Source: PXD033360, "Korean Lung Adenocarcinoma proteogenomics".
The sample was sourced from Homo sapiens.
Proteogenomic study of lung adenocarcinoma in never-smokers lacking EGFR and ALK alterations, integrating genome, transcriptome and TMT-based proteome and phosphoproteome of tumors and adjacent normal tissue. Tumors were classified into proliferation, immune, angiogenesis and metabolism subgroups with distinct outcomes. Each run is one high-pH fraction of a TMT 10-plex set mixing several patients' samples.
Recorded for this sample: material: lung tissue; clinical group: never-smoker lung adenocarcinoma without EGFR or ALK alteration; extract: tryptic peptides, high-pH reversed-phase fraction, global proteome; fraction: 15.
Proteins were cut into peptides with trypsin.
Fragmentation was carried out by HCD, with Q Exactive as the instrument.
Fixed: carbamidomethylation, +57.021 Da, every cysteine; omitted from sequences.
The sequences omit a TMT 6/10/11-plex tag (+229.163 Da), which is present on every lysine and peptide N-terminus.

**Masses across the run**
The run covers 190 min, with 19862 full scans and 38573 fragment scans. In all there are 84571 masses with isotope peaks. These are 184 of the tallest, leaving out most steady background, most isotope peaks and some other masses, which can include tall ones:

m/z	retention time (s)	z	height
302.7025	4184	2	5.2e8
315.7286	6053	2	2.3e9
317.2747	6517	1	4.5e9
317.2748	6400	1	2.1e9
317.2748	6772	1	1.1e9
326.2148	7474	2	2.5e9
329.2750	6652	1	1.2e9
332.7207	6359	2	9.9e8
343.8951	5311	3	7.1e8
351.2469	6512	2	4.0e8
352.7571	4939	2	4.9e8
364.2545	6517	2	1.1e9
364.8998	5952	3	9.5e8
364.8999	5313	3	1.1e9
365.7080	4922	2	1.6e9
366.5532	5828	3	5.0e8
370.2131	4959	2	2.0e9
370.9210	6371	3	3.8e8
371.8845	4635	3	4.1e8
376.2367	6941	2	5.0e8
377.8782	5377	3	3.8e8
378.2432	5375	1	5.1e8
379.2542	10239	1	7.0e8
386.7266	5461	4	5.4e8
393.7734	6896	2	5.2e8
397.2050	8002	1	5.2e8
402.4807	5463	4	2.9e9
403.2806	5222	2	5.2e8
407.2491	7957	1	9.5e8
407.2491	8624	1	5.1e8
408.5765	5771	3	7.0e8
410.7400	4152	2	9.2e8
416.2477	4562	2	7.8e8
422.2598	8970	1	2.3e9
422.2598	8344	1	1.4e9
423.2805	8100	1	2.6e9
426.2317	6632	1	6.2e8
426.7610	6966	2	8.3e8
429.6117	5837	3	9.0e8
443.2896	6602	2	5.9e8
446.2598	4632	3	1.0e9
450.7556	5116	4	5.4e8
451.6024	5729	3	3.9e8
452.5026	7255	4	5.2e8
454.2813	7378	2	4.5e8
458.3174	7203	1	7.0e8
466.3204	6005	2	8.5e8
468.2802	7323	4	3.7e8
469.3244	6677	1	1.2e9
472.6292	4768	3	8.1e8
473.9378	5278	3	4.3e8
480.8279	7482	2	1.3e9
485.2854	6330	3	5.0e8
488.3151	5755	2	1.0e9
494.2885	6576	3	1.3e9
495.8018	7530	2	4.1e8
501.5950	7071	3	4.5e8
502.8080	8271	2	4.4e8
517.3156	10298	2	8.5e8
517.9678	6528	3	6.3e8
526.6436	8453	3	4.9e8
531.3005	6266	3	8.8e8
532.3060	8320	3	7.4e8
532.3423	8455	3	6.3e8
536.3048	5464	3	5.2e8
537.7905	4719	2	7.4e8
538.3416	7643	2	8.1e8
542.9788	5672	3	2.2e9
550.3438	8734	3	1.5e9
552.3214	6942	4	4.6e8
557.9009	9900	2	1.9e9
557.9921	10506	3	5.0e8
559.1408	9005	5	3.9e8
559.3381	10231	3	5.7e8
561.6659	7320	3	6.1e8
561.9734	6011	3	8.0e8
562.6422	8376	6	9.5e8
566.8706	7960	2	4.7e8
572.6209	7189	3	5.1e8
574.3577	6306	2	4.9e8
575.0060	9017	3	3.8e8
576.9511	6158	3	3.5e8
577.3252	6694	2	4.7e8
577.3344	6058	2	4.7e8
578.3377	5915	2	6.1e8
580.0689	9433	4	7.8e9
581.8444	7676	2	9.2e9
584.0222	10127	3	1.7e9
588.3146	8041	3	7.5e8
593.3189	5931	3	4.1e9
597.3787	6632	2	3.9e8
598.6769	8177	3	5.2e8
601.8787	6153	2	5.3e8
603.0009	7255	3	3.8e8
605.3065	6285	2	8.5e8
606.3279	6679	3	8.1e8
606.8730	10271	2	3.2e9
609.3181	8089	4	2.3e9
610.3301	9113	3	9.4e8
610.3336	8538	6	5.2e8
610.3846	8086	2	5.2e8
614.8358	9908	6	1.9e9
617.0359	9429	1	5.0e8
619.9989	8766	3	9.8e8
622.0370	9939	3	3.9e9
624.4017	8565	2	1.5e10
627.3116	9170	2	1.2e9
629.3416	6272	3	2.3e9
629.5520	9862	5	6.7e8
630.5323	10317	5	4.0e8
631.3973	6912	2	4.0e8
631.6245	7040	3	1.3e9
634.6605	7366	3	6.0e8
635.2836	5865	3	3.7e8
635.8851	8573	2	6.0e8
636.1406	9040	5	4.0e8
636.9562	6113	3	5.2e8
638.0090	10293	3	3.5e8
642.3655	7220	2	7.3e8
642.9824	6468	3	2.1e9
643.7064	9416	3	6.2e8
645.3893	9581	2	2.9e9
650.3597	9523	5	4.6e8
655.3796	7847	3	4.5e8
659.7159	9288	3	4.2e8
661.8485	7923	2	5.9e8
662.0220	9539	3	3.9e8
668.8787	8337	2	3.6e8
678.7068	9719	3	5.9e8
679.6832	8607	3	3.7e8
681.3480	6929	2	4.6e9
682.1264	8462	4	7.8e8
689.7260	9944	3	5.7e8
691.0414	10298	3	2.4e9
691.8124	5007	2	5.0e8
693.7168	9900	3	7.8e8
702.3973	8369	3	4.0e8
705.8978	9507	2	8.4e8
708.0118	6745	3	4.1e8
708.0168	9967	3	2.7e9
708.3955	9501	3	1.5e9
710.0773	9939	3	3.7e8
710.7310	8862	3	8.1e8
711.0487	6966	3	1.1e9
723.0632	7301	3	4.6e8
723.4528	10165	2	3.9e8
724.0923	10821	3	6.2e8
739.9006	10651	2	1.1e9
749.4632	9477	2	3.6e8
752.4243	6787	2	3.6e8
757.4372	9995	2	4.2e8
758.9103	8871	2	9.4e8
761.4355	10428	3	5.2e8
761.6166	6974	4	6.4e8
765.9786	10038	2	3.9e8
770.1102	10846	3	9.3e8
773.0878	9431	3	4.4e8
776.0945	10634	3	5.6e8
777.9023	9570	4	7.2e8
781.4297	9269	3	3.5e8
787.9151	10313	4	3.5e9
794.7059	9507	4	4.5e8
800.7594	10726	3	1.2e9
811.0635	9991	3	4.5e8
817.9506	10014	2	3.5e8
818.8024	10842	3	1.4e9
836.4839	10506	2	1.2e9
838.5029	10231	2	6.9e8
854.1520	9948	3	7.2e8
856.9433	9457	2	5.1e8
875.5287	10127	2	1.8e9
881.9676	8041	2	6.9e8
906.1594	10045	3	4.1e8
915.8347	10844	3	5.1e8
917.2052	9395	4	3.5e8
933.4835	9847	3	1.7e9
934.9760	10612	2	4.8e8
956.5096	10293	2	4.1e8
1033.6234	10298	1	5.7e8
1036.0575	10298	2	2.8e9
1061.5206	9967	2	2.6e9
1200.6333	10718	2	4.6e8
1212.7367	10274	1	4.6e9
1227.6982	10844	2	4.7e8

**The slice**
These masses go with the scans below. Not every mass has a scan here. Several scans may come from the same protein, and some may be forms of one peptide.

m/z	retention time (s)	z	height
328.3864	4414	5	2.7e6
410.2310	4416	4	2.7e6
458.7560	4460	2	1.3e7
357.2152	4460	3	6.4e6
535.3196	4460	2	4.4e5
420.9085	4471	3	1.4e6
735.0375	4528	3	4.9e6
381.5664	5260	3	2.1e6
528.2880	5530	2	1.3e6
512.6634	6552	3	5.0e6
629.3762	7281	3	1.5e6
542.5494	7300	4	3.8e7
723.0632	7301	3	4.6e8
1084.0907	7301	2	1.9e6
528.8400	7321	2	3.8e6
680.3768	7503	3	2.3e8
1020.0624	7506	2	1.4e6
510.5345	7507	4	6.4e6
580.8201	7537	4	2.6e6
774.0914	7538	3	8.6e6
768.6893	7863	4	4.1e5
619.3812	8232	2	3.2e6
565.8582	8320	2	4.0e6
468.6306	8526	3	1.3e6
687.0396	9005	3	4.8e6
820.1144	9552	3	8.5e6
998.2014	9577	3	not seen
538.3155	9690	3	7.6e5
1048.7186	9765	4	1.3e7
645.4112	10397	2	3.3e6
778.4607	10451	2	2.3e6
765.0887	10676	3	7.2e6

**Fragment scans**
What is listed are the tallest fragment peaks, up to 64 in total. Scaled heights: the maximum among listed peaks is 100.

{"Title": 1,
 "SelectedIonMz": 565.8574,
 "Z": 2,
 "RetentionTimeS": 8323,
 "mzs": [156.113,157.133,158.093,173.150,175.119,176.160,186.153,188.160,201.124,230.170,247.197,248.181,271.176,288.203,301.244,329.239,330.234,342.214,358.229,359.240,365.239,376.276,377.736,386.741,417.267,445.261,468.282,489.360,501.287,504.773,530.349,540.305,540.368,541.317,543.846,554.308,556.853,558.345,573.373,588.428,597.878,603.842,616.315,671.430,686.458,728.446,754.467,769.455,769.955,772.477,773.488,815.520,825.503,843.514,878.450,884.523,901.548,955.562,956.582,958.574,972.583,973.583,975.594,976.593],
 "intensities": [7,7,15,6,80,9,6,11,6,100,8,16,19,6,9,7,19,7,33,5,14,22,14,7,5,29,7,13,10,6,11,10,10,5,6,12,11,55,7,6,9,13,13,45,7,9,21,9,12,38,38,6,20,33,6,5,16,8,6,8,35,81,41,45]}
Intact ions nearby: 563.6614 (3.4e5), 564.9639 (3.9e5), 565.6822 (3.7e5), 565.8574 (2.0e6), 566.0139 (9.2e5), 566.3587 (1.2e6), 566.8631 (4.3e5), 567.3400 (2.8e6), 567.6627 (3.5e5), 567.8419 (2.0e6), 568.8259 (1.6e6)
Annotation:
- y1, 175.12
- y2, 288.20
- y3, 359.24
- y5, 573.37
- y6, 686.46
- y7, 773.49
- b1, 358.23
- b2, 445.26
- b3, 558.35
- b4, 671.43
- b5, 772.48
- b6, 843.51
- y1-NH3, 158.09
- y2-NH3, 271.18
- y3-NH3, 342.21
- b3-NH3, 541.32
- b5-H2O, 754.47
- b6-H2O, 825.50
- a1, 330.23
- a2, 417.27
- a3, 530.35
- a6, 815.52
- precursor-H2O^2, 556.85
- internal SL, 201.12
- tag ion, 230.17
ID: QSLLTAIR
Confidence in the match: 0.99
From: Isoform 2 of Cordon-bleu protein-like 1 (COBLL1, Q53SF7-2) (or a close relative)

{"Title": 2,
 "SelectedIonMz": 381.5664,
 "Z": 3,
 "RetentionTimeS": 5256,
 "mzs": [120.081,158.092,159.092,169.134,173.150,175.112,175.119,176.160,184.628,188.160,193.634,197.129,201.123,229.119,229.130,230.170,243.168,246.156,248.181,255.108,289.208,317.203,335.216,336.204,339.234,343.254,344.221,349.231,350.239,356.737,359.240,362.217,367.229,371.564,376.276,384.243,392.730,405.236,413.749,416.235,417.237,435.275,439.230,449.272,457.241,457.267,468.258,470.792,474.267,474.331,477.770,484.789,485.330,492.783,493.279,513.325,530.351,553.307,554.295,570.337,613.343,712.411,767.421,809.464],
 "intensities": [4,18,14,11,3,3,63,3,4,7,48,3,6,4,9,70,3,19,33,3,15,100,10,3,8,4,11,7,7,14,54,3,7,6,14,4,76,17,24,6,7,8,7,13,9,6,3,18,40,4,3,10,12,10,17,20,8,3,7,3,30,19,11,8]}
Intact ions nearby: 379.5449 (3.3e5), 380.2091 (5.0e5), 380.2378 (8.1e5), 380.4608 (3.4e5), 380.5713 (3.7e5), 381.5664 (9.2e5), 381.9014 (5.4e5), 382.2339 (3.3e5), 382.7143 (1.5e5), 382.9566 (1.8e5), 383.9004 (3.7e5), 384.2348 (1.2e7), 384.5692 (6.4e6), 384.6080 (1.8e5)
Annotation:
- y1, 175.12
- y2, 246.16
- y3, 359.24
- y4, 474.27
- y7^2, 413.75
- b1, 317.20
- b3, 513.33
- b4^2, 335.22
- b5^2, 392.73
- b6^2, 449.27
- b7^2, 484.79
- y1-NH3, 158.09
- y2-NH3, 229.13
- y4-NH3, 457.24
- y5-NH3, 613.34
- y6-NH3, 712.41
- y7-NH3, 809.46
- y7-NH3^2, 405.24
- b5-NH3, 767.42
- a1, 289.21
- a3, 485.33
- internal PV-CO, 169.13
- internal PV, 197.13
- internal DL-CO, 201.12
- internal DL, 229.12
- internal PVRD, 468.26
- tag ion, 230.17
ID: SPVRDLAR
Confidence in the match: 0.99
From: Sialin (SLC17A5, Q9NRA2)

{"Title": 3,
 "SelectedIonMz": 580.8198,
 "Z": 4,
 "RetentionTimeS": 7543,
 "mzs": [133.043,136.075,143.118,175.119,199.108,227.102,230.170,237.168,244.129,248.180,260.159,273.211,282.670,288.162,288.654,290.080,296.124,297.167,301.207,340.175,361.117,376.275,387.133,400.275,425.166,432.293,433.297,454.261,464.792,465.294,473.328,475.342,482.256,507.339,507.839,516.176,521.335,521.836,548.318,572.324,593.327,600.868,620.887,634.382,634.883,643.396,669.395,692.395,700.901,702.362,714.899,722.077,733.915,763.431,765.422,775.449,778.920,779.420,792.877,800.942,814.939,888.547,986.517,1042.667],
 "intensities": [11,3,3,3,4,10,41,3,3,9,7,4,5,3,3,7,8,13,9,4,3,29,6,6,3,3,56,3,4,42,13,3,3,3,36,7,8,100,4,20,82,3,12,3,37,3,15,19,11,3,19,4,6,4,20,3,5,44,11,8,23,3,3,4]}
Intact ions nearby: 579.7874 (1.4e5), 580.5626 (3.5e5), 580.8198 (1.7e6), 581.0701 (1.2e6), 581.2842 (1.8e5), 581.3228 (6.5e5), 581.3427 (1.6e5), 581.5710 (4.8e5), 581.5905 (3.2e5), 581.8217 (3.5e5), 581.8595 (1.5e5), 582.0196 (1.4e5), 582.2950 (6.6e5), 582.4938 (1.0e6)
Annotation:
- y1, 376.28
- y2, 433.30
- y3, 593.33
- y3^2, 297.17
- y4, 692.40
- y5, 763.43
- b1, 301.21
- b2, 400.28
- b4, 572.32
- b5^2, 465.29
- b6, 1042.67
- b6^2, 521.84
- b8^2, 634.88
- b9^2, 714.90
- b10^2, 779.42
- b11^2, 814.94
- y3-NH3^2, 288.65
- a1, 273.21
- internal PE-CO, 199.11
- internal PE, 227.10
- internal EC, 290.08
- internal CEA, 361.12
- internal PEC, 387.13
- internal PECE, 516.18
- internal GDKL, 643.40
- imm. C(cam), 133.04
- tag ion, 230.17
ID: AVGDKLPECEAVCGK
Confidence in the match: 0.99
From: Haptoglobin (HP, P00738) (or a close relative)

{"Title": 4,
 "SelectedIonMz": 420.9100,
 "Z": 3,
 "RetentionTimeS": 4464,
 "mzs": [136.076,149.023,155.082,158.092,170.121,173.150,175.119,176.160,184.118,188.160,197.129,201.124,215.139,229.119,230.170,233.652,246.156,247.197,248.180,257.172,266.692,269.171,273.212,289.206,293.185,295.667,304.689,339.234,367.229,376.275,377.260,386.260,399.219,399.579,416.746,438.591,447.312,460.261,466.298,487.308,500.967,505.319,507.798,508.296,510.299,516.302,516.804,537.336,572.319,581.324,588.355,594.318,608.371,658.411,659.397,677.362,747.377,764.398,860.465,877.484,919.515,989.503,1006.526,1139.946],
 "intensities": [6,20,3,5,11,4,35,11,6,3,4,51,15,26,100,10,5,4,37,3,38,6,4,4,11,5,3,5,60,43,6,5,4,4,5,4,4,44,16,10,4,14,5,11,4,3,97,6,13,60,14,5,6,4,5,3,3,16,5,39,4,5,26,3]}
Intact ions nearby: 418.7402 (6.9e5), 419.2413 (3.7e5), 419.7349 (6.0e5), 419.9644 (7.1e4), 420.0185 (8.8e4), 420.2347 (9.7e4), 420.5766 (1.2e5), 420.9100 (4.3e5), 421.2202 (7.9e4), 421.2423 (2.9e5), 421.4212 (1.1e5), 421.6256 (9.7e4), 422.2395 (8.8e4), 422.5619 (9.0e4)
Annotation:
- y1, 376.28
- y2, 505.32
- b1, 367.23
- b1^2, 184.12
- b2, 466.30
- b2^2, 233.65
- b3, 537.34
- b3^2, 269.17
- b4, 608.37
- b4^2, 304.69
- y2-H2O, 487.31
- y3-CH4SO, 588.36
- y4-CH4SO, 659.40
- a1, 339.23
- tag ion, 230.17
ID: HVAAM(ox)EK isolated at M+1
Confidence in the match: 0.99
From: Hexokinase HKDC1 (HKDC1, Q2TB90)

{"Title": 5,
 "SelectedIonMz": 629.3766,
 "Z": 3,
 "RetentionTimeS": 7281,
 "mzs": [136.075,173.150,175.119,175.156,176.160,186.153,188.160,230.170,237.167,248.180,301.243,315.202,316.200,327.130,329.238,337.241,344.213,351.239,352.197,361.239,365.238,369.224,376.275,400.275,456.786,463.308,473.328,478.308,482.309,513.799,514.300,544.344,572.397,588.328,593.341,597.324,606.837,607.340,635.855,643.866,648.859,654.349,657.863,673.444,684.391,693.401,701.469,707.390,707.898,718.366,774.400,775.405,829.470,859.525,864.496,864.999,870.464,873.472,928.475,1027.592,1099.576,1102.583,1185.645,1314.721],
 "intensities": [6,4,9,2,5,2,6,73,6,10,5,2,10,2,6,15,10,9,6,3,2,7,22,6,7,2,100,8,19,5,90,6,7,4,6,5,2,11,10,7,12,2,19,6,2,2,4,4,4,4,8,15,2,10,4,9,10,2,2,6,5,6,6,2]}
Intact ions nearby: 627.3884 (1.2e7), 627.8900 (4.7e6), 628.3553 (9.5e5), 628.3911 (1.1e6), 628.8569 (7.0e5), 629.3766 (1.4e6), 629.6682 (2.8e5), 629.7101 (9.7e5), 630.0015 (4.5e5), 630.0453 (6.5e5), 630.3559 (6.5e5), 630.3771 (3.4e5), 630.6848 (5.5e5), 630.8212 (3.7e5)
Annotation:
- y1, 376.28
- y2, 473.33
- y2^2, 237.17
- y3, 572.40
- y4, 673.44
- y5, 859.53
- y8, 1185.65
- b1, 344.21
- b2, 701.47
- b2^2, 351.24
- b4^2, 456.79
- b5, 1027.59
- b5^2, 514.30
- b6^2, 607.34
- b7, 1314.72
- b7^2, 657.86
- b7-H2O^2, 648.86
- internal PND, 327.13
- internal KPND, 684.39
- tag ion, 230.17
ID: NKPNDWTVPK
Confidence in the match: 0.99
From: D-glucuronyl C5-epimerase (GLCE, O94923)

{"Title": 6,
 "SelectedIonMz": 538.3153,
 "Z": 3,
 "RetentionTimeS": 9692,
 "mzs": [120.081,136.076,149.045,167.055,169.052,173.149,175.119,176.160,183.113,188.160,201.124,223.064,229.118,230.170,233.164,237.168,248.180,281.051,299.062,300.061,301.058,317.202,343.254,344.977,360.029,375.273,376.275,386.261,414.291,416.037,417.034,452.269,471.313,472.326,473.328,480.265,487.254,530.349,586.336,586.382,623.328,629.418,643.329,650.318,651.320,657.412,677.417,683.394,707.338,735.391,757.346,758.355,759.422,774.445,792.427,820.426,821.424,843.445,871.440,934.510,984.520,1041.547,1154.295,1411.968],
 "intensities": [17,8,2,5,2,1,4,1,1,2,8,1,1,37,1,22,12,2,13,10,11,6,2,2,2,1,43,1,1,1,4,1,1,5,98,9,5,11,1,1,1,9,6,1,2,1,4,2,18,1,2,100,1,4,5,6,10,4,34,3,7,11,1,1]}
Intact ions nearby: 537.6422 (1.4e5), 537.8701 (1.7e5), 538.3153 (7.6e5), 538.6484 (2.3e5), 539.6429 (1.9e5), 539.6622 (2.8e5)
Annotation:
- y1, 376.28
- y2, 473.33
- y2^2, 237.17
- y4, 629.42
- b1, 317.20
- b2, 480.27
- b3, 643.33
- b4, 758.36
- b5, 871.44
- b6, 984.52
- b7, 1041.55
- a2, 452.27
- a5, 843.45
- internal DI-CO, 201.12
- internal DI, 229.12
- imm. Y, 136.08
- tag ion, 230.17
ID: SYYDILGVPK
Confidence in the match: 0.99
From: DnaJ homolog subfamily B member 9 (DNAJB9, Q9UBS3)

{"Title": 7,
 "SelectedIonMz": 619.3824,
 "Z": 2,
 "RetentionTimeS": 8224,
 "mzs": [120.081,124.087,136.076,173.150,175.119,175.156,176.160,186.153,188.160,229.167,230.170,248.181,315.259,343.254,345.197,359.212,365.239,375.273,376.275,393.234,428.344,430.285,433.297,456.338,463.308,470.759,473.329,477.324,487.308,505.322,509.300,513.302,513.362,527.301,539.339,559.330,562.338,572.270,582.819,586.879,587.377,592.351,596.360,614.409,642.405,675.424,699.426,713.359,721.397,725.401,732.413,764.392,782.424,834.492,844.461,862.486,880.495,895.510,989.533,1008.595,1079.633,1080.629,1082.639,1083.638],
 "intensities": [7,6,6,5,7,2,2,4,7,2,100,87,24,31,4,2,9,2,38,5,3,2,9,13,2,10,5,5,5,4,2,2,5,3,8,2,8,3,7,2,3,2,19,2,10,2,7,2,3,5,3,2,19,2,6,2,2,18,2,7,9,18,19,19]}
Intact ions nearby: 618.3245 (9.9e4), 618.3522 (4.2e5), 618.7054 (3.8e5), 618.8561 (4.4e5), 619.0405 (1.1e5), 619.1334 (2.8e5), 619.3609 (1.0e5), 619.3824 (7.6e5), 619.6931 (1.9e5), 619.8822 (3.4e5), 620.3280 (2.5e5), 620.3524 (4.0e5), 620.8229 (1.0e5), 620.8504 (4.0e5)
Annotation:
- y1, 376.28
- y2, 539.34
- y3, 596.36
- y4, 725.40
- y5, 782.42
- y6, 895.51
- b1, 343.25
- b2, 456.34
- b3, 513.36
- b4, 642.41
- b5, 699.43
- b6, 862.49
- a1, 315.26
- a2, 428.34
- a4, 614.41
- a6, 834.49
- imm. Y, 136.08
- tag ion, 230.17
ID: LLGEGYK
Confidence in the match: 0.99
From: Platelet-derived growth factor receptor beta (PDGFRB, P09619)

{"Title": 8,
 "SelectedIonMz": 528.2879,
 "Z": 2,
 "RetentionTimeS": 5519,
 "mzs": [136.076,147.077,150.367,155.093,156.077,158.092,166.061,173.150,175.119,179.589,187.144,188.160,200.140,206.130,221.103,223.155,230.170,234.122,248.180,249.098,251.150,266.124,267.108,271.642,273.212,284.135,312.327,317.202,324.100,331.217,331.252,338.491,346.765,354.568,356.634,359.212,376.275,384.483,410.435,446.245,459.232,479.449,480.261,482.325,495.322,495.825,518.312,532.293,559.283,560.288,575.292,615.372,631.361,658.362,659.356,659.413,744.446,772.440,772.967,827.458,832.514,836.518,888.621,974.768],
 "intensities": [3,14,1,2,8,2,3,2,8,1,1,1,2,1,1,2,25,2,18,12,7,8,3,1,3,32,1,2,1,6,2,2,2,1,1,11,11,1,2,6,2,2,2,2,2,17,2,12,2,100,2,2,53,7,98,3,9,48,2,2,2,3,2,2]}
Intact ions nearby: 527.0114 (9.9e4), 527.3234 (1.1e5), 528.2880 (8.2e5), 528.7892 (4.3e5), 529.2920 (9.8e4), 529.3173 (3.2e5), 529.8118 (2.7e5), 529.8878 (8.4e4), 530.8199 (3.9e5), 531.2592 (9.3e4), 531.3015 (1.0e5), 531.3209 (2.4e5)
Annotation:
- y1, 147.08
- y2, 284.14
- b1, 359.21
- b2, 446.25
- b3, 560.29
- b4, 659.36
- b5, 772.44
- y2-H2O, 266.12
- y2-NH3, 267.11
- a1, 331.22
- a3, 532.29
- a4, 631.36
- a5, 744.45
- internal LH-CO, 223.16
- internal LH, 251.15
- tag ion, 230.17
ID: ESNVLHQ
Confidence in the match: 0.95
From: Translation initiation factor IF-3, mitochondrial (MTIF3, Q9H2K0)

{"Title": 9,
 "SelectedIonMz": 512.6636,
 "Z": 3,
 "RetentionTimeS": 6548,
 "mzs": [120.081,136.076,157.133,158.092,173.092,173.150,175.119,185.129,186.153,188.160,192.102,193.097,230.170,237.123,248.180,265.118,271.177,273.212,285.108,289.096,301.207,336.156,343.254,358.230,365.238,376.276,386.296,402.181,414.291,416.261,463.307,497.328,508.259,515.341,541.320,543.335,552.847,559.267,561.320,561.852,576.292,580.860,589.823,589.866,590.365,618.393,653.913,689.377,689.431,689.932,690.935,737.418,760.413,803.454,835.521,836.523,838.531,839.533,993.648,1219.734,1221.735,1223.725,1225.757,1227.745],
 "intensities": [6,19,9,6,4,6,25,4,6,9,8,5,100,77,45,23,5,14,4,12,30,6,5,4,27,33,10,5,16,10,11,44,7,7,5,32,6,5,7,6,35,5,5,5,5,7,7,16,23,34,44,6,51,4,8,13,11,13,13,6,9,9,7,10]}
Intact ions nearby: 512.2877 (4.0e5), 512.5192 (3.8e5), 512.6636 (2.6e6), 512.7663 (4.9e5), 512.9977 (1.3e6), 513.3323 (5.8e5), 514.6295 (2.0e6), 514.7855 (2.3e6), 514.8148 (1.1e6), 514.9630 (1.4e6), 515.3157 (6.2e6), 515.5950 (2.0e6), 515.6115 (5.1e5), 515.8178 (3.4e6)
Annotation:
- y1, 376.28
- y4, 993.65
- y4^2, 497.33
- y5^2, 561.85
- y6^2, 618.39
- b1, 301.21
- b2, 414.29
- b3, 543.34
- b5, 803.45
- b6^2, 580.86
- y5-H2O^2, 552.85
- a1, 273.21
- a2, 386.30
- a3, 515.34
- imm. Y, 136.08
- tag ion, 230.17
ID: AIEPYKK
Confidence in the match: 0.95
From: BCL2/adenovirus E1B 19 kDa protein-interacting protein 2 (BNIP2, Q12982)

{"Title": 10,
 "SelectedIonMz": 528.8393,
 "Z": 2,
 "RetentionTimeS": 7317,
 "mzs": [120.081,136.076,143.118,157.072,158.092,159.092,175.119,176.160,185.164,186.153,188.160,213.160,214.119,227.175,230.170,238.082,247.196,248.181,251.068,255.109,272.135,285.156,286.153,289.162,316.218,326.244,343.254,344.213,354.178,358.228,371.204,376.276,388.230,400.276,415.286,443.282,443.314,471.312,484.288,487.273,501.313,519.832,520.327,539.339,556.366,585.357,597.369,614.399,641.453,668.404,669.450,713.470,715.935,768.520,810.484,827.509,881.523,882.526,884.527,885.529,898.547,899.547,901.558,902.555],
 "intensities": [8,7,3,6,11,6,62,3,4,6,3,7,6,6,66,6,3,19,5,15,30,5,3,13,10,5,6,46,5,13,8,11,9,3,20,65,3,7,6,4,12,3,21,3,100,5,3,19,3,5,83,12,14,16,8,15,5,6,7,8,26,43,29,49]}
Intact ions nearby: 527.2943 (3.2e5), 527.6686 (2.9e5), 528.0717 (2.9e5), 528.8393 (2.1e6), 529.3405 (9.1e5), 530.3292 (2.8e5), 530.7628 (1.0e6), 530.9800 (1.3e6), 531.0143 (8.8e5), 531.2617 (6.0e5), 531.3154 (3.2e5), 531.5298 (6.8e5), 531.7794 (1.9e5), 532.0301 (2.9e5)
Annotation:
- y1, 175.12
- y2, 289.16
- y3, 388.23
- y4, 501.31
- y5, 614.40
- y6, 713.47
- b1, 344.21
- b2, 443.28
- b3, 556.37
- b4, 669.45
- b5, 768.52
- y1-NH3, 158.09
- y2-NH3, 272.14
- y3-NH3, 371.20
- y4-NH3, 484.29
- y5-NH3, 597.37
- b3-NH3, 539.34
- a1, 316.22
- a2, 415.29
- a4, 641.45
- precursor-H2O^2, 519.83
- precursor-NH3^2, 520.33
- internal VL-CO, 185.16
- internal VL, 213.16
- internal VN, 214.12
- internal LL, 227.18
- internal VLL, 326.24
- tag ion, 230.17
ID: NVLLVNR
Confidence in the match: 0.99
From: Tyrosine-protein kinase ZAP-70 (ZAP70, P43403)

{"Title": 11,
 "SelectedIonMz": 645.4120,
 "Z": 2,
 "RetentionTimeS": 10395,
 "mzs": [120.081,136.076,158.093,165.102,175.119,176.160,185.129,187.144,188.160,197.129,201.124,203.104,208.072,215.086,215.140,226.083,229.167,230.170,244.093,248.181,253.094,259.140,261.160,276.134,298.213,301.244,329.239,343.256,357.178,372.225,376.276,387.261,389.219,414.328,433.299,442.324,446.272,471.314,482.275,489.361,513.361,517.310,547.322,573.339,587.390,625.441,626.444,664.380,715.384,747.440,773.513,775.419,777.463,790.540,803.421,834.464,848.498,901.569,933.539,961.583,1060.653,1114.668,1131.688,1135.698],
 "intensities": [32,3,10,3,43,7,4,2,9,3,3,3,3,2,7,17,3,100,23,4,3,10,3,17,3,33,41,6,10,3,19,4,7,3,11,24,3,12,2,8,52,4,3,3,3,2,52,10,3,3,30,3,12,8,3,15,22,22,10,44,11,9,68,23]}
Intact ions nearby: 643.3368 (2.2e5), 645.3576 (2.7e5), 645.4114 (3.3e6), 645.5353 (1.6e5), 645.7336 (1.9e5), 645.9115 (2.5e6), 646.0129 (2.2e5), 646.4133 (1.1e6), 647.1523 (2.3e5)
Annotation:
- y1, 175.12
- y4, 517.31
- y5, 664.38
- y6, 777.46
- y7, 848.50
- y8, 961.58
- b1, 329.24
- b2, 442.32
- b3, 513.36
- b4, 626.44
- b5, 773.51
- b6, 901.57
- y1-NH3, 158.09
- y2-NH3, 259.14
- y3-NH3, 372.23
- a1, 301.24
- a2, 414.33
- internal LA, 185.13
- internal LT-CO, 187.14
- internal LT-H2O, 197.13
- internal LT, 215.14
- internal LF, 261.16
- internal FQ, 276.13
- internal LAL, 298.21
- internal LFQ, 389.22
- imm. F, 120.08
- tag ion, 230.17
ID: VLALFQLTR
Confidence in the match: 0.99
From: Hexokinase HKDC1 (HKDC1, Q2TB90)

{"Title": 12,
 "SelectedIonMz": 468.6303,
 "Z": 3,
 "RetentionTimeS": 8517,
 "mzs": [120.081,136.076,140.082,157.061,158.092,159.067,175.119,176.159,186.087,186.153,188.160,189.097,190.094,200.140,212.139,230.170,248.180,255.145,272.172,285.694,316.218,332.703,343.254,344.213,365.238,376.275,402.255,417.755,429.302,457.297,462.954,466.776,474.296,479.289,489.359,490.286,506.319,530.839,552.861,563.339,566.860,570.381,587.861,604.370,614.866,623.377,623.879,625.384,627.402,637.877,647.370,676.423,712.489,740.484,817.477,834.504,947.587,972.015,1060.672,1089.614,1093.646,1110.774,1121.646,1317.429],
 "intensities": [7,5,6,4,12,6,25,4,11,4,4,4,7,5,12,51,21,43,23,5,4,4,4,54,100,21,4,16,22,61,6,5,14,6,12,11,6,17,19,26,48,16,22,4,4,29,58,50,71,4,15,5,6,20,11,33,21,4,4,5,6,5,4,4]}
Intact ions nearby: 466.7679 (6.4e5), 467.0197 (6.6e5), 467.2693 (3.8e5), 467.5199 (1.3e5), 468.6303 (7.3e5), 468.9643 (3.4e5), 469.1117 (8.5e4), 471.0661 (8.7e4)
Annotation:
- y1, 376.28
- y5, 834.50
- y5^2, 417.76
- y6, 947.59
- y6^2, 474.30
- y7, 1060.67
- y7^2, 530.84
- b1, 344.21
- b2, 457.30
- b3, 570.38
- y4-H2O^2, 365.24
- y5-NH3, 817.48
- a1, 316.22
- a2, 429.30
- precursor-NH3^3, 462.95
- tag ion, 230.17
ID: NLLSSQRK
Confidence in the match: 0.85
From: Ubiquitin carboxyl-terminal hydrolase 53 (USP53, Q70EK8)

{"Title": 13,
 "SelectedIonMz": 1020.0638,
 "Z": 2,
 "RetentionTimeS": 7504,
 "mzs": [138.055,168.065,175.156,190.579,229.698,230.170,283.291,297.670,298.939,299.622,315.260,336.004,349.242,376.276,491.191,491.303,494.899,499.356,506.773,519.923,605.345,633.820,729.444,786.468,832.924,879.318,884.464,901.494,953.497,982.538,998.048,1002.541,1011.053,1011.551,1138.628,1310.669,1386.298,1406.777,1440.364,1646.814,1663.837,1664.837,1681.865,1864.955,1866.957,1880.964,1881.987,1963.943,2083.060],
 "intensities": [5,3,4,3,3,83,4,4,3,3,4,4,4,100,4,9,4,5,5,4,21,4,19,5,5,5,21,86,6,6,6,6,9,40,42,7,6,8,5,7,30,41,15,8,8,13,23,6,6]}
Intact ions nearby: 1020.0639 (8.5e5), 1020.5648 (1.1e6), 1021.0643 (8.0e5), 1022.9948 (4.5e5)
Annotation:
- y1, 376.28
- y2, 491.30
- y3, 605.35
- y6, 982.54
- y8, 1138.63
- y10, 1310.67
- b2, 499.36
- b4, 729.44
- b5, 786.47
- b6, 901.49
- b13, 1663.84
- b6-NH3, 884.46
- b13-NH3, 1646.81
- a1, 315.26
- precursor-H2O^2, 1011.05
- precursor-NH3^2, 1011.55
- tag ion, 230.17
- b13+i, 1664.84
ID: LRTEGDGVYTLNDK
Confidence in the match: 0.99
From: Haptoglobin (HP, P00738) (or a close relative)

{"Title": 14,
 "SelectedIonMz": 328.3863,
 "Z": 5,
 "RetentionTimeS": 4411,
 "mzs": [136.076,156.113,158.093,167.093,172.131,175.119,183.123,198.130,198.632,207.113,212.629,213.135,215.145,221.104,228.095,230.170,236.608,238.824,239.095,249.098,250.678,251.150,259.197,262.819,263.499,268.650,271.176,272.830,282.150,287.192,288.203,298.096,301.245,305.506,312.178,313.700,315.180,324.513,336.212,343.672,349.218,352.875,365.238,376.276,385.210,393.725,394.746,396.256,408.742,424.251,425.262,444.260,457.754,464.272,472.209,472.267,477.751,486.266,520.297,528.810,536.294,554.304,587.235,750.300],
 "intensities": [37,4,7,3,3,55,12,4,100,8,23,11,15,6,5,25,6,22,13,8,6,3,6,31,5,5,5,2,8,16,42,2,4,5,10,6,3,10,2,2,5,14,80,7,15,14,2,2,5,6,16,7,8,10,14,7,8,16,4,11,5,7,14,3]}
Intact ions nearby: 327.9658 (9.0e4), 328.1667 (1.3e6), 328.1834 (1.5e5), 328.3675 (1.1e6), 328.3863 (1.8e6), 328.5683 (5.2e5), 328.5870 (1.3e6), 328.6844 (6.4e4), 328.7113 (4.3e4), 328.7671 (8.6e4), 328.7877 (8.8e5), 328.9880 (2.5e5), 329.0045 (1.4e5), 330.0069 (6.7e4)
Annotation:
- y1, 175.12
- y2, 288.20
- y3, 425.26
- y3^2, 213.14
- y4, 554.30
- b3^2, 336.21
- b4^2, 393.73
- b4^3, 262.82
- b5^2, 457.75
- b5^3, 305.51
- b6^2, 486.27
- b6^3, 324.51
- y1-NH3, 158.09
- y2-NH3, 271.18
- y4-H2O, 536.29
- y4-H2O^2, 268.65
- b4-NH3^2, 385.21
- b6-NH3^2, 477.75
- tag ion, 230.17
ID: RREDQGLEHLR
Confidence in the match: 0.99
From: Hexokinase HKDC1 (HKDC1, Q2TB90)

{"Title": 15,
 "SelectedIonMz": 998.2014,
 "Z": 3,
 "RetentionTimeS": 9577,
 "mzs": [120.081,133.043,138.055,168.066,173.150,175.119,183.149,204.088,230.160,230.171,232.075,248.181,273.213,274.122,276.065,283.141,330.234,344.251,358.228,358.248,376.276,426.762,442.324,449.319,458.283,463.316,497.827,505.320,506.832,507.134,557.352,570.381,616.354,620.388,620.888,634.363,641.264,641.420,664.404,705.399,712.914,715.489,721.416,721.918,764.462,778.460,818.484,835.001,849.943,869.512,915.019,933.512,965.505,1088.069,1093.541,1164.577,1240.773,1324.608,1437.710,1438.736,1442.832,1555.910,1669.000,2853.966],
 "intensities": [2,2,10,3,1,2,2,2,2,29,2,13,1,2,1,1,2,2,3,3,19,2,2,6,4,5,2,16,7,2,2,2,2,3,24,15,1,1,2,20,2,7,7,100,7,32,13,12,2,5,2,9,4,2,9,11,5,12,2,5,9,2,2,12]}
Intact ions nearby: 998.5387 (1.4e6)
Annotation:
- y1, 376.28
- y2, 505.32
- y3, 634.36
- y4, 705.40
- y5, 818.48
- y6, 933.51
- y7, 1093.54
- y8, 1164.58
- y9, 1324.61
- b1, 358.23
- b2, 715.49
- b2^2, 358.25
- b4^2, 463.32
- b5^2, 506.83
- b7, 1240.77
- b7^2, 620.89
- b8^2, 664.40
- b9, 1442.83
- b9^2, 721.92
- b10, 1555.91
- b10^2, 778.46
- b11, 1669.00
- b11^2, 835.00
- b12^2, 915.02
- b15^2, 1088.07
- y3-H2O, 616.35
- b5-H2O^2, 497.83
- b9-H2O^2, 712.91
- a1, 330.23
- internal CA, 232.08
- internal LC, 274.12
- internal CD, 276.07
- internal CACD, 507.13
- imm. C(cam), 133.04
- tag ion, 230.17
ID: QKPISIDSDLLCACDLAEEK
Confidence in the match: 0.99
From: Target of rapamycin complex 2 subunit MAPKAP1 (MAPKAP1, Q9BPZ7)

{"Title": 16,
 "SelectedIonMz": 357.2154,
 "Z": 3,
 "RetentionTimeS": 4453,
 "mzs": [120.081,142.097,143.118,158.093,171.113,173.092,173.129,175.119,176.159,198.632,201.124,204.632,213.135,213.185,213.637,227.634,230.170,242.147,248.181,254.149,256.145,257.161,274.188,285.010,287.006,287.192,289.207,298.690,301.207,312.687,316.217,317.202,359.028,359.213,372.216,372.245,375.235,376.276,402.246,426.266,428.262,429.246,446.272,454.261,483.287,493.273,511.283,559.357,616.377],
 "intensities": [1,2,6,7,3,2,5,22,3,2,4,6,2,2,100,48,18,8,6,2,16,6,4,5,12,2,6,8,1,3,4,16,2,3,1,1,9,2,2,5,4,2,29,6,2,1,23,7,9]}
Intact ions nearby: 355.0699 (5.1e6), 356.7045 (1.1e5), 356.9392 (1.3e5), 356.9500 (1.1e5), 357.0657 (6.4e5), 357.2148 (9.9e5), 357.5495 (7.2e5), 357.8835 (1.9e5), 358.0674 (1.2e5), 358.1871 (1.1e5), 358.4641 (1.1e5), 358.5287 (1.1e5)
Annotation:
- y1, 175.12
- y2, 274.19
- y3, 375.24
- y4, 446.27
- y5, 559.36
- y6, 616.38
- b1, 317.20
- b2, 454.26
- b2^2, 227.63
- b3, 511.28
- b3^2, 256.15
- b4^2, 312.69
- y1-NH3, 158.09
- y2-NH3, 257.16
- y4-H2O, 428.26
- y4-NH3, 429.25
- b3-H2O, 493.27
- a1, 289.21
- a2, 426.27
- a3, 483.29
- internal GL-CO, 143.12
- internal GL, 171.11
- internal AT, 173.09
- internal TV-CO, 173.13
- internal TV, 201.12
- tag ion, 230.17
ID: SHGLATVR
Confidence in the match: 0.99
From: Hexokinase HKDC1 (HKDC1, Q2TB90)

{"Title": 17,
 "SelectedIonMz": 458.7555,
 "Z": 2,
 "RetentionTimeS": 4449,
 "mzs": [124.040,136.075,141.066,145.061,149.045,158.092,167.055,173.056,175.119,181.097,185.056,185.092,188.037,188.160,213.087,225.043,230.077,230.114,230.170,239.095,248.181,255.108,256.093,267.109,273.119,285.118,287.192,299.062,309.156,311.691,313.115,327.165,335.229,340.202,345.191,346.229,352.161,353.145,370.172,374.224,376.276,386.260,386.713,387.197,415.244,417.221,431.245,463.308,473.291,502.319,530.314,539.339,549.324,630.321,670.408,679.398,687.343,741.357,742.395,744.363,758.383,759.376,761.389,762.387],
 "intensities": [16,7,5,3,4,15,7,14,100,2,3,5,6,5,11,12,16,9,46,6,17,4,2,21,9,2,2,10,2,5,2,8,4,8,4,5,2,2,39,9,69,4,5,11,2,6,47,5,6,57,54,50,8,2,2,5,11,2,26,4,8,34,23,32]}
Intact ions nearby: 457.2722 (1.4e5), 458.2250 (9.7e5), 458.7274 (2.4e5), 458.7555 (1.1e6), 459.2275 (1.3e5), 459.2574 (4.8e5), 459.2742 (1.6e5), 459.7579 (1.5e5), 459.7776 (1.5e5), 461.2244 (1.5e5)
Annotation:
- y1, 175.12
- y3, 387.20
- y6, 630.32
- b1, 287.19
- b2, 374.22
- b3, 431.25
- b4, 530.31
- b6, 742.40
- y1-NH3, 158.09
- y2-NH3, 273.12
- y3-NH3, 370.17
- a2, 346.23
- a4, 502.32
- tag ion, 230.17
ID: GSGVPDR
Confidence in the match: 0.90
From: Immunoglobulin lambda variable 4-60 (IGLV4-60, A0A075B6I1)

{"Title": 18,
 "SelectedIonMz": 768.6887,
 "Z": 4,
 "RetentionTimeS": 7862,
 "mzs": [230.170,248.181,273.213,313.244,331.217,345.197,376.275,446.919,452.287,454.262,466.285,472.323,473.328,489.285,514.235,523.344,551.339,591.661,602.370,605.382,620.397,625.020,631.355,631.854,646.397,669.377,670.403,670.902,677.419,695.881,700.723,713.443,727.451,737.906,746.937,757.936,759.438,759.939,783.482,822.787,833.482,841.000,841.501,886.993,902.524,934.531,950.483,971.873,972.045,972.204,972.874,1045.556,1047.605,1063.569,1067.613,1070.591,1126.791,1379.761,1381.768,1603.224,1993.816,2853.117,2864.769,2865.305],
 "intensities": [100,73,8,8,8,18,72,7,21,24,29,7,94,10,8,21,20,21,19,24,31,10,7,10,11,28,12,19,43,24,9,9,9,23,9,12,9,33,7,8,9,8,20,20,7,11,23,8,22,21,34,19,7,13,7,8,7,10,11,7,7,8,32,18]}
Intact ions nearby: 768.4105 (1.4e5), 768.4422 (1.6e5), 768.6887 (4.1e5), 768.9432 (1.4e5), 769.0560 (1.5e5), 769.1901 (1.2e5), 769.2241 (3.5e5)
Annotation:
- y1, 376.28
- y4, 605.38
- y10^2, 631.36
- y11^2, 695.88
- y18^2, 1070.59
- b1, 345.20
- b4^2, 466.29
- b8^2, 670.40
- b10^2, 783.48
- b11^2, 841.00
- b18^3, 822.79
- y7-H2O, 902.52
- b15-NH3^2, 1067.61
- tag ion, 230.17
- y10^2+i, 631.85
- b8^2+i, 670.90
- b11^2+i, 841.50
ID: DQTKPTPLILDEQGRTVDATGK isolated at M+1
Confidence in the match: 0.90
From: U4/U6 small nuclear ribonucleoprotein Prp3 (PRPF3, O43395)

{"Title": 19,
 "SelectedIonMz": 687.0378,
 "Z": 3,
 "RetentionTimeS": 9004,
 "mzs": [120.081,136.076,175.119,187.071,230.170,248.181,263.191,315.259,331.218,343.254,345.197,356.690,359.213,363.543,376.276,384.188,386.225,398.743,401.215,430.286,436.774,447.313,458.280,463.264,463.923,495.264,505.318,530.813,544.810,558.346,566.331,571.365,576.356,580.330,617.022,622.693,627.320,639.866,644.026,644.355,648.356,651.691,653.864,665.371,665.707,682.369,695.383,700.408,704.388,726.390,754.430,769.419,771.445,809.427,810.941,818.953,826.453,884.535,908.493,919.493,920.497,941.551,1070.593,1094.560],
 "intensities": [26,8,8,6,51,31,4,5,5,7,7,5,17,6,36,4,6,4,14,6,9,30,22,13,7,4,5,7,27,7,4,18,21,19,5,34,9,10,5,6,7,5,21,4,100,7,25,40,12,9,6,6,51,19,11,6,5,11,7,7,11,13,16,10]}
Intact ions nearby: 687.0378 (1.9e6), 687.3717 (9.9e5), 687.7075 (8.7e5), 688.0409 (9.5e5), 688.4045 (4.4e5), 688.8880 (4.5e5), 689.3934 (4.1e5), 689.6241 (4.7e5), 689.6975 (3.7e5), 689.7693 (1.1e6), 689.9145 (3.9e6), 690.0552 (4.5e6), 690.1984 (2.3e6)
Annotation:
- y3, 401.22
- y8^2, 495.26
- b1, 359.21
- b2, 458.28
- b3, 571.37
- b4, 700.41
- b5, 771.45
- b6, 884.54
- b7, 941.55
- b8, 1070.59
- y3-NH3, 384.19
- y5-NH3, 627.32
- y6-NH3, 726.39
- y7-CH4SO, 826.45
- y8-CH4SO^2, 463.26
- a1, 331.22
- a2, 430.29
- precursor-CH4SO^3, 665.71
- tag ion, 230.17
ID: EVLEALGEVM(ox)VSRPRE
Confidence in the match: 0.99
From: ATP-binding cassette sub-family F member 1 (ABCF1, Q8NE71)

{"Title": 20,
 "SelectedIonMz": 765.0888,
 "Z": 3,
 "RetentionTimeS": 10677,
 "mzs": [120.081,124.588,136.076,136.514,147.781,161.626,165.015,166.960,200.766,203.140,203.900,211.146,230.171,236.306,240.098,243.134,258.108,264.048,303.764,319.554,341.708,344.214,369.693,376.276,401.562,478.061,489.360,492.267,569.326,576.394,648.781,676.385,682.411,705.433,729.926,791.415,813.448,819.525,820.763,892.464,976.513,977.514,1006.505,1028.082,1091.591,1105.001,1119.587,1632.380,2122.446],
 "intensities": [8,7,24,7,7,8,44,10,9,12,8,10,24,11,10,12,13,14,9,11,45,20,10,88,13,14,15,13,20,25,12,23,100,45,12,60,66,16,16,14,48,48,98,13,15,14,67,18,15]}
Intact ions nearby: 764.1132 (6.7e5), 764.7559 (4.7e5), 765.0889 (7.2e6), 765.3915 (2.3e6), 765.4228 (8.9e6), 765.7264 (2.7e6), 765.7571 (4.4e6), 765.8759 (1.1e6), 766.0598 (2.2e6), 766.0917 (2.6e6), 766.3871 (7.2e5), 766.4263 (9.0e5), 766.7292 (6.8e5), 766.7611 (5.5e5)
Annotation:
- y1, 376.28
- y2, 489.36
- y3, 576.39
- y4, 705.43
- b1, 344.21
- b3, 569.33
- b4, 682.41
- b5, 813.45
- b6, 976.51
- imm. Y, 136.08
- tag ion, 230.17
- b6+i, 977.51
ID: NPQIMYLEQELESLK
Confidence in the match: 0.99
From: Microtubule-associated tumor suppressor 1 (MTUS1, Q9ULD2)

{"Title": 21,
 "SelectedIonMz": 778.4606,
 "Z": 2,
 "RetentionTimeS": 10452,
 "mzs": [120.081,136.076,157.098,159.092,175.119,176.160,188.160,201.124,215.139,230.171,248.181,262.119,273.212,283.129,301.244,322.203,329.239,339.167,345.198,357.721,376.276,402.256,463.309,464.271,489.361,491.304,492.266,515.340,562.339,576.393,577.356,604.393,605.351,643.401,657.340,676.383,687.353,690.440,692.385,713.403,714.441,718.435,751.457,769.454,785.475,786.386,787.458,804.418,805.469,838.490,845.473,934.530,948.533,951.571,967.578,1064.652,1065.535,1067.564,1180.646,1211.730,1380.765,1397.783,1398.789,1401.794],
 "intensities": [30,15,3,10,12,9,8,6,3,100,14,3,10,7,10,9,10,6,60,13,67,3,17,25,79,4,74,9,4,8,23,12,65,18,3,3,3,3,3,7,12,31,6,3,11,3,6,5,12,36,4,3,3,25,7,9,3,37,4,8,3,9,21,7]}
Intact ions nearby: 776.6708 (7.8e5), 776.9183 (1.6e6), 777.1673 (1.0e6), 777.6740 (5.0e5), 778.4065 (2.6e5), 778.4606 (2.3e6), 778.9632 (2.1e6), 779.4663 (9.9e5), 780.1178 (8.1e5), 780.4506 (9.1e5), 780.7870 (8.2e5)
Annotation:
- y1, 376.28
- y2, 489.36
- y3, 604.39
- y4, 751.46
- y5, 838.49
- y6, 951.57
- y7, 1064.65
- y8, 1211.73
- b1, 345.20
- b2, 492.27
- b3, 605.35
- b4, 718.44
- b5, 805.47
- b7, 1067.56
- b8, 1180.65
- b5-H2O, 787.46
- b6-H2O, 934.53
- a2, 464.27
- a3, 577.36
- a4, 690.44
- precursor-H2O^2, 769.45
- internal IS, 201.12
- imm. F, 120.08
- tag ion, 230.17
ID: DFIISFDLK
Confidence in the match: 0.99
From: D-glucuronyl C5-epimerase (GLCE, O94923)

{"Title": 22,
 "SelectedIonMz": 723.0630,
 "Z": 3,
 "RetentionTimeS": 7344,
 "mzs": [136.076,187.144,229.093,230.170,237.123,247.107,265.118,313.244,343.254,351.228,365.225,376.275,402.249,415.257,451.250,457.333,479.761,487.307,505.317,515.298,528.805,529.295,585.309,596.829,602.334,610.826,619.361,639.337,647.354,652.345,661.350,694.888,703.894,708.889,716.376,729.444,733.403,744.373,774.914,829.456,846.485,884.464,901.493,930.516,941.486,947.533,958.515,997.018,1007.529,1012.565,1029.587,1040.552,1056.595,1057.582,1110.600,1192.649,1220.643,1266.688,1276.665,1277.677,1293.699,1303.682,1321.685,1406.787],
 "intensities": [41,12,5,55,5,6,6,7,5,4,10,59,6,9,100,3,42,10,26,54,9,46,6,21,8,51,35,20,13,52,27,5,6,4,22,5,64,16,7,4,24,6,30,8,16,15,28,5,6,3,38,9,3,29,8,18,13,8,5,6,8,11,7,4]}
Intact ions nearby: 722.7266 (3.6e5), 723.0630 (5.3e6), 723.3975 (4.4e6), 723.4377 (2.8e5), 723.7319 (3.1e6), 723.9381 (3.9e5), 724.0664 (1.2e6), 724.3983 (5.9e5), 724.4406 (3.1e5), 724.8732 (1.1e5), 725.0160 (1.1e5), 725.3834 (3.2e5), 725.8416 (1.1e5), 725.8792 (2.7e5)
Annotation:
- y1, 376.28
- y2, 505.32
- y3, 619.36
- y4, 733.40
- y5, 846.49
- y6, 947.53
- y7, 1110.60
- y9, 1266.69
- b1, 343.25
- b4, 729.44
- b4^2, 365.23
- b6, 901.49
- b6^2, 451.25
- b7, 958.52
- b7^2, 479.76
- b8, 1057.58
- b8^2, 529.30
- b9, 1220.64
- b9^2, 610.83
- b10, 1321.69
- b10^2, 661.35
- b12^2, 774.91
- y2-H2O, 487.31
- y3-NH3, 602.33
- y4-NH3, 716.38
- y5-NH3, 829.46
- y6-NH3, 930.52
- y8-NH3, 1192.65
- y8-NH3^2, 596.83
- b6-NH3, 884.46
- b7-NH3, 941.49
- b8-NH3, 1040.55
- b10-H2O, 1303.68
- b10-H2O^2, 652.35
- b11-H2O^2, 708.89
- a8, 1029.59
- a10, 1293.70
- internal NN, 229.09
- internal YT-CO, 237.12
- internal YT-H2O, 247.11
- internal YT, 265.12
- imm. Y, 136.08
- tag ion, 230.17
ID: LRTEGDGVYTLNNEK
Confidence in the match: 0.99
From: Haptoglobin (HP, P00738)

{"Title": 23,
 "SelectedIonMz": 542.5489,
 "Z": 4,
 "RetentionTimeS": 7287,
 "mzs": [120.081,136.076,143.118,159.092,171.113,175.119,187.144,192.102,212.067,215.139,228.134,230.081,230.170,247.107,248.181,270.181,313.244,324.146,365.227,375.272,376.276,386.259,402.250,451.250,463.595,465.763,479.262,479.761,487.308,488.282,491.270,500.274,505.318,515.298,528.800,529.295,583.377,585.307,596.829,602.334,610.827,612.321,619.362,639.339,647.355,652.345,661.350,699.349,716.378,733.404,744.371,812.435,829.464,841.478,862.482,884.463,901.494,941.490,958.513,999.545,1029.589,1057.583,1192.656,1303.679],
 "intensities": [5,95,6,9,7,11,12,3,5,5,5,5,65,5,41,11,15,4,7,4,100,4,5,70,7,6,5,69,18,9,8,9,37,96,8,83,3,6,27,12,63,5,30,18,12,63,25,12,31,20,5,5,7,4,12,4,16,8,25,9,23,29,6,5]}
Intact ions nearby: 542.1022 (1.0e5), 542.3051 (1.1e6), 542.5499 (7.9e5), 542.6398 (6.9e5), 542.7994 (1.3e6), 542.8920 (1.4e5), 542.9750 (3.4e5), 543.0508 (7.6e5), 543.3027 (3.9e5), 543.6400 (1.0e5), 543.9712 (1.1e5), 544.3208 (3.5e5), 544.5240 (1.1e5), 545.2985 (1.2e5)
Same neutral mass as scan 22, at another charge. Shared peaks include that scan's b8, b8^2, b9^2, b10^2, y1, y2, y3 and y4.
Annotation:
- y1, 376.28
- y2, 505.32
- y3, 619.36
- y4, 733.40
- b4^2, 365.23
- b6, 901.49
- b6^2, 451.25
- b7, 958.51
- b7^2, 479.76
- b8, 1057.58
- b8^2, 529.30
- b9^2, 610.83
- b10^2, 661.35
- y2-H2O, 487.31
- y3-NH3, 602.33
- y4-NH3, 716.38
- y5-NH3, 829.46
- y6-NH3^2, 465.76
- y8-NH3^2, 596.83
- b3-NH3, 583.38
- b6-NH3, 884.46
- b7-NH3, 941.49
- b10-H2O, 1303.68
- b10-H2O^2, 652.35
- a8, 1029.59
- internal TL-CO, 187.14
- internal TL, 215.14
- internal LN, 228.13
- imm. Y, 136.08
- tag ion, 230.17
ID: LRTEGDGVYTLNNEK
Confidence in the match: 0.99
From: Haptoglobin (HP, P00738)

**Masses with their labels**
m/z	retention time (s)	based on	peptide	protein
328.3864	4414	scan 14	RREDQGLEHLR	HKDC1
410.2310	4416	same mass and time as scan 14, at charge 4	RREDQGLEHLR	HKDC1
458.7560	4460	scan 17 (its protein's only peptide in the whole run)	GSGVPDR	IGLV4-60 (rests on one peptide)
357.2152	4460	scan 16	SHGLATVR	HKDC1
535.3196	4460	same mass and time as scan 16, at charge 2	SHGLATVR	HKDC1
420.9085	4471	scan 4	HVAAM(ox)EK isolated at M+1	HKDC1
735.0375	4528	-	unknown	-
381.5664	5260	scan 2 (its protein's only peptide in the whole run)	SPVRDLAR	SLC17A5 (rests on one peptide)
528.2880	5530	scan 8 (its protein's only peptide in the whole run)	ESNVLHQ	MTIF3 (rests on one peptide)
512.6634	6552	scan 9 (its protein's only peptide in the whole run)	AIEPYKK	BNIP2 (rests on one peptide)
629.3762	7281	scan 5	NKPNDWTVPK	GLCE
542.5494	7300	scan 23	LRTEGDGVYTLNNEK	HP
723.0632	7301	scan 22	LRTEGDGVYTLNNEK	HP
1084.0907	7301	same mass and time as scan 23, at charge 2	LRTEGDGVYTLNNEK	HP
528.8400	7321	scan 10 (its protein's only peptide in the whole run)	NVLLVNR	ZAP70 (rests on one peptide)
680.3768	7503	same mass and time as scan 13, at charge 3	LRTEGDGVYTLNDK	HP (or a close relative)
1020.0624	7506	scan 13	LRTEGDGVYTLNDK	HP (or a close relative)
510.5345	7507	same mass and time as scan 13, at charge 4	LRTEGDGVYTLNDK	HP (or a close relative)
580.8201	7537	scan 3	AVGDKLPECEAVCGK	HP (or a close relative)
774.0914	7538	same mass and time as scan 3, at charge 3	AVGDKLPECEAVCGK	HP (or a close relative)
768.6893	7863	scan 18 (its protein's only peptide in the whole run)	DQTKPTPLILDEQGRTVDATGK isolated at M+1	PRPF3 (rests on one peptide)
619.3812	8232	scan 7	LLGEGYK	PDGFRB
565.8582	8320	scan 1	QSLLTAIR	COBLL1 (or a close relative)
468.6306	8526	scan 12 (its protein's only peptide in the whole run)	NLLSSQRK	USP53 (rests on one peptide)
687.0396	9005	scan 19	EVLEALGEVM(ox)VSRPRE	ABCF1
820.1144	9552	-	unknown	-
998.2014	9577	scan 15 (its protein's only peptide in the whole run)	QKPISIDSDLLCACDLAEEK	MAPKAP1 (rests on one peptide)
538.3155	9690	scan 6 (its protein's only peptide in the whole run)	SYYDILGVPK	DNAJB9 (rests on one peptide)
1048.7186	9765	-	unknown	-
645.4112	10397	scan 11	VLALFQLTR	HKDC1
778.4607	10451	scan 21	DFIISFDLK	GLCE
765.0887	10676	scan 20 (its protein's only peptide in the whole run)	NPQIMYLEQELESLK	MTUS1 (rests on one peptide)

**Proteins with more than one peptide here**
- Scans 3, 13, 22 and 23: 3 peptides of Haptoglobin (HP, P00738). These scans cover residues 58-71, 117-131 and 137-151 of its 406 residues. 2 of the peptides could also come from a close relative.
- Scans 4, 11, 14 and 16: 4 peptides of Hexokinase HKDC1 (HKDC1, Q2TB90). These scans cover residues 338-344, 473-481, 503-510 and 844-854 of its 917 residues.
- Scans 5 and 21: 2 peptides of D-glucuronyl C5-epimerase (GLCE, O94923). These scans cover residues 245-254 and 291-299 of its 617 residues.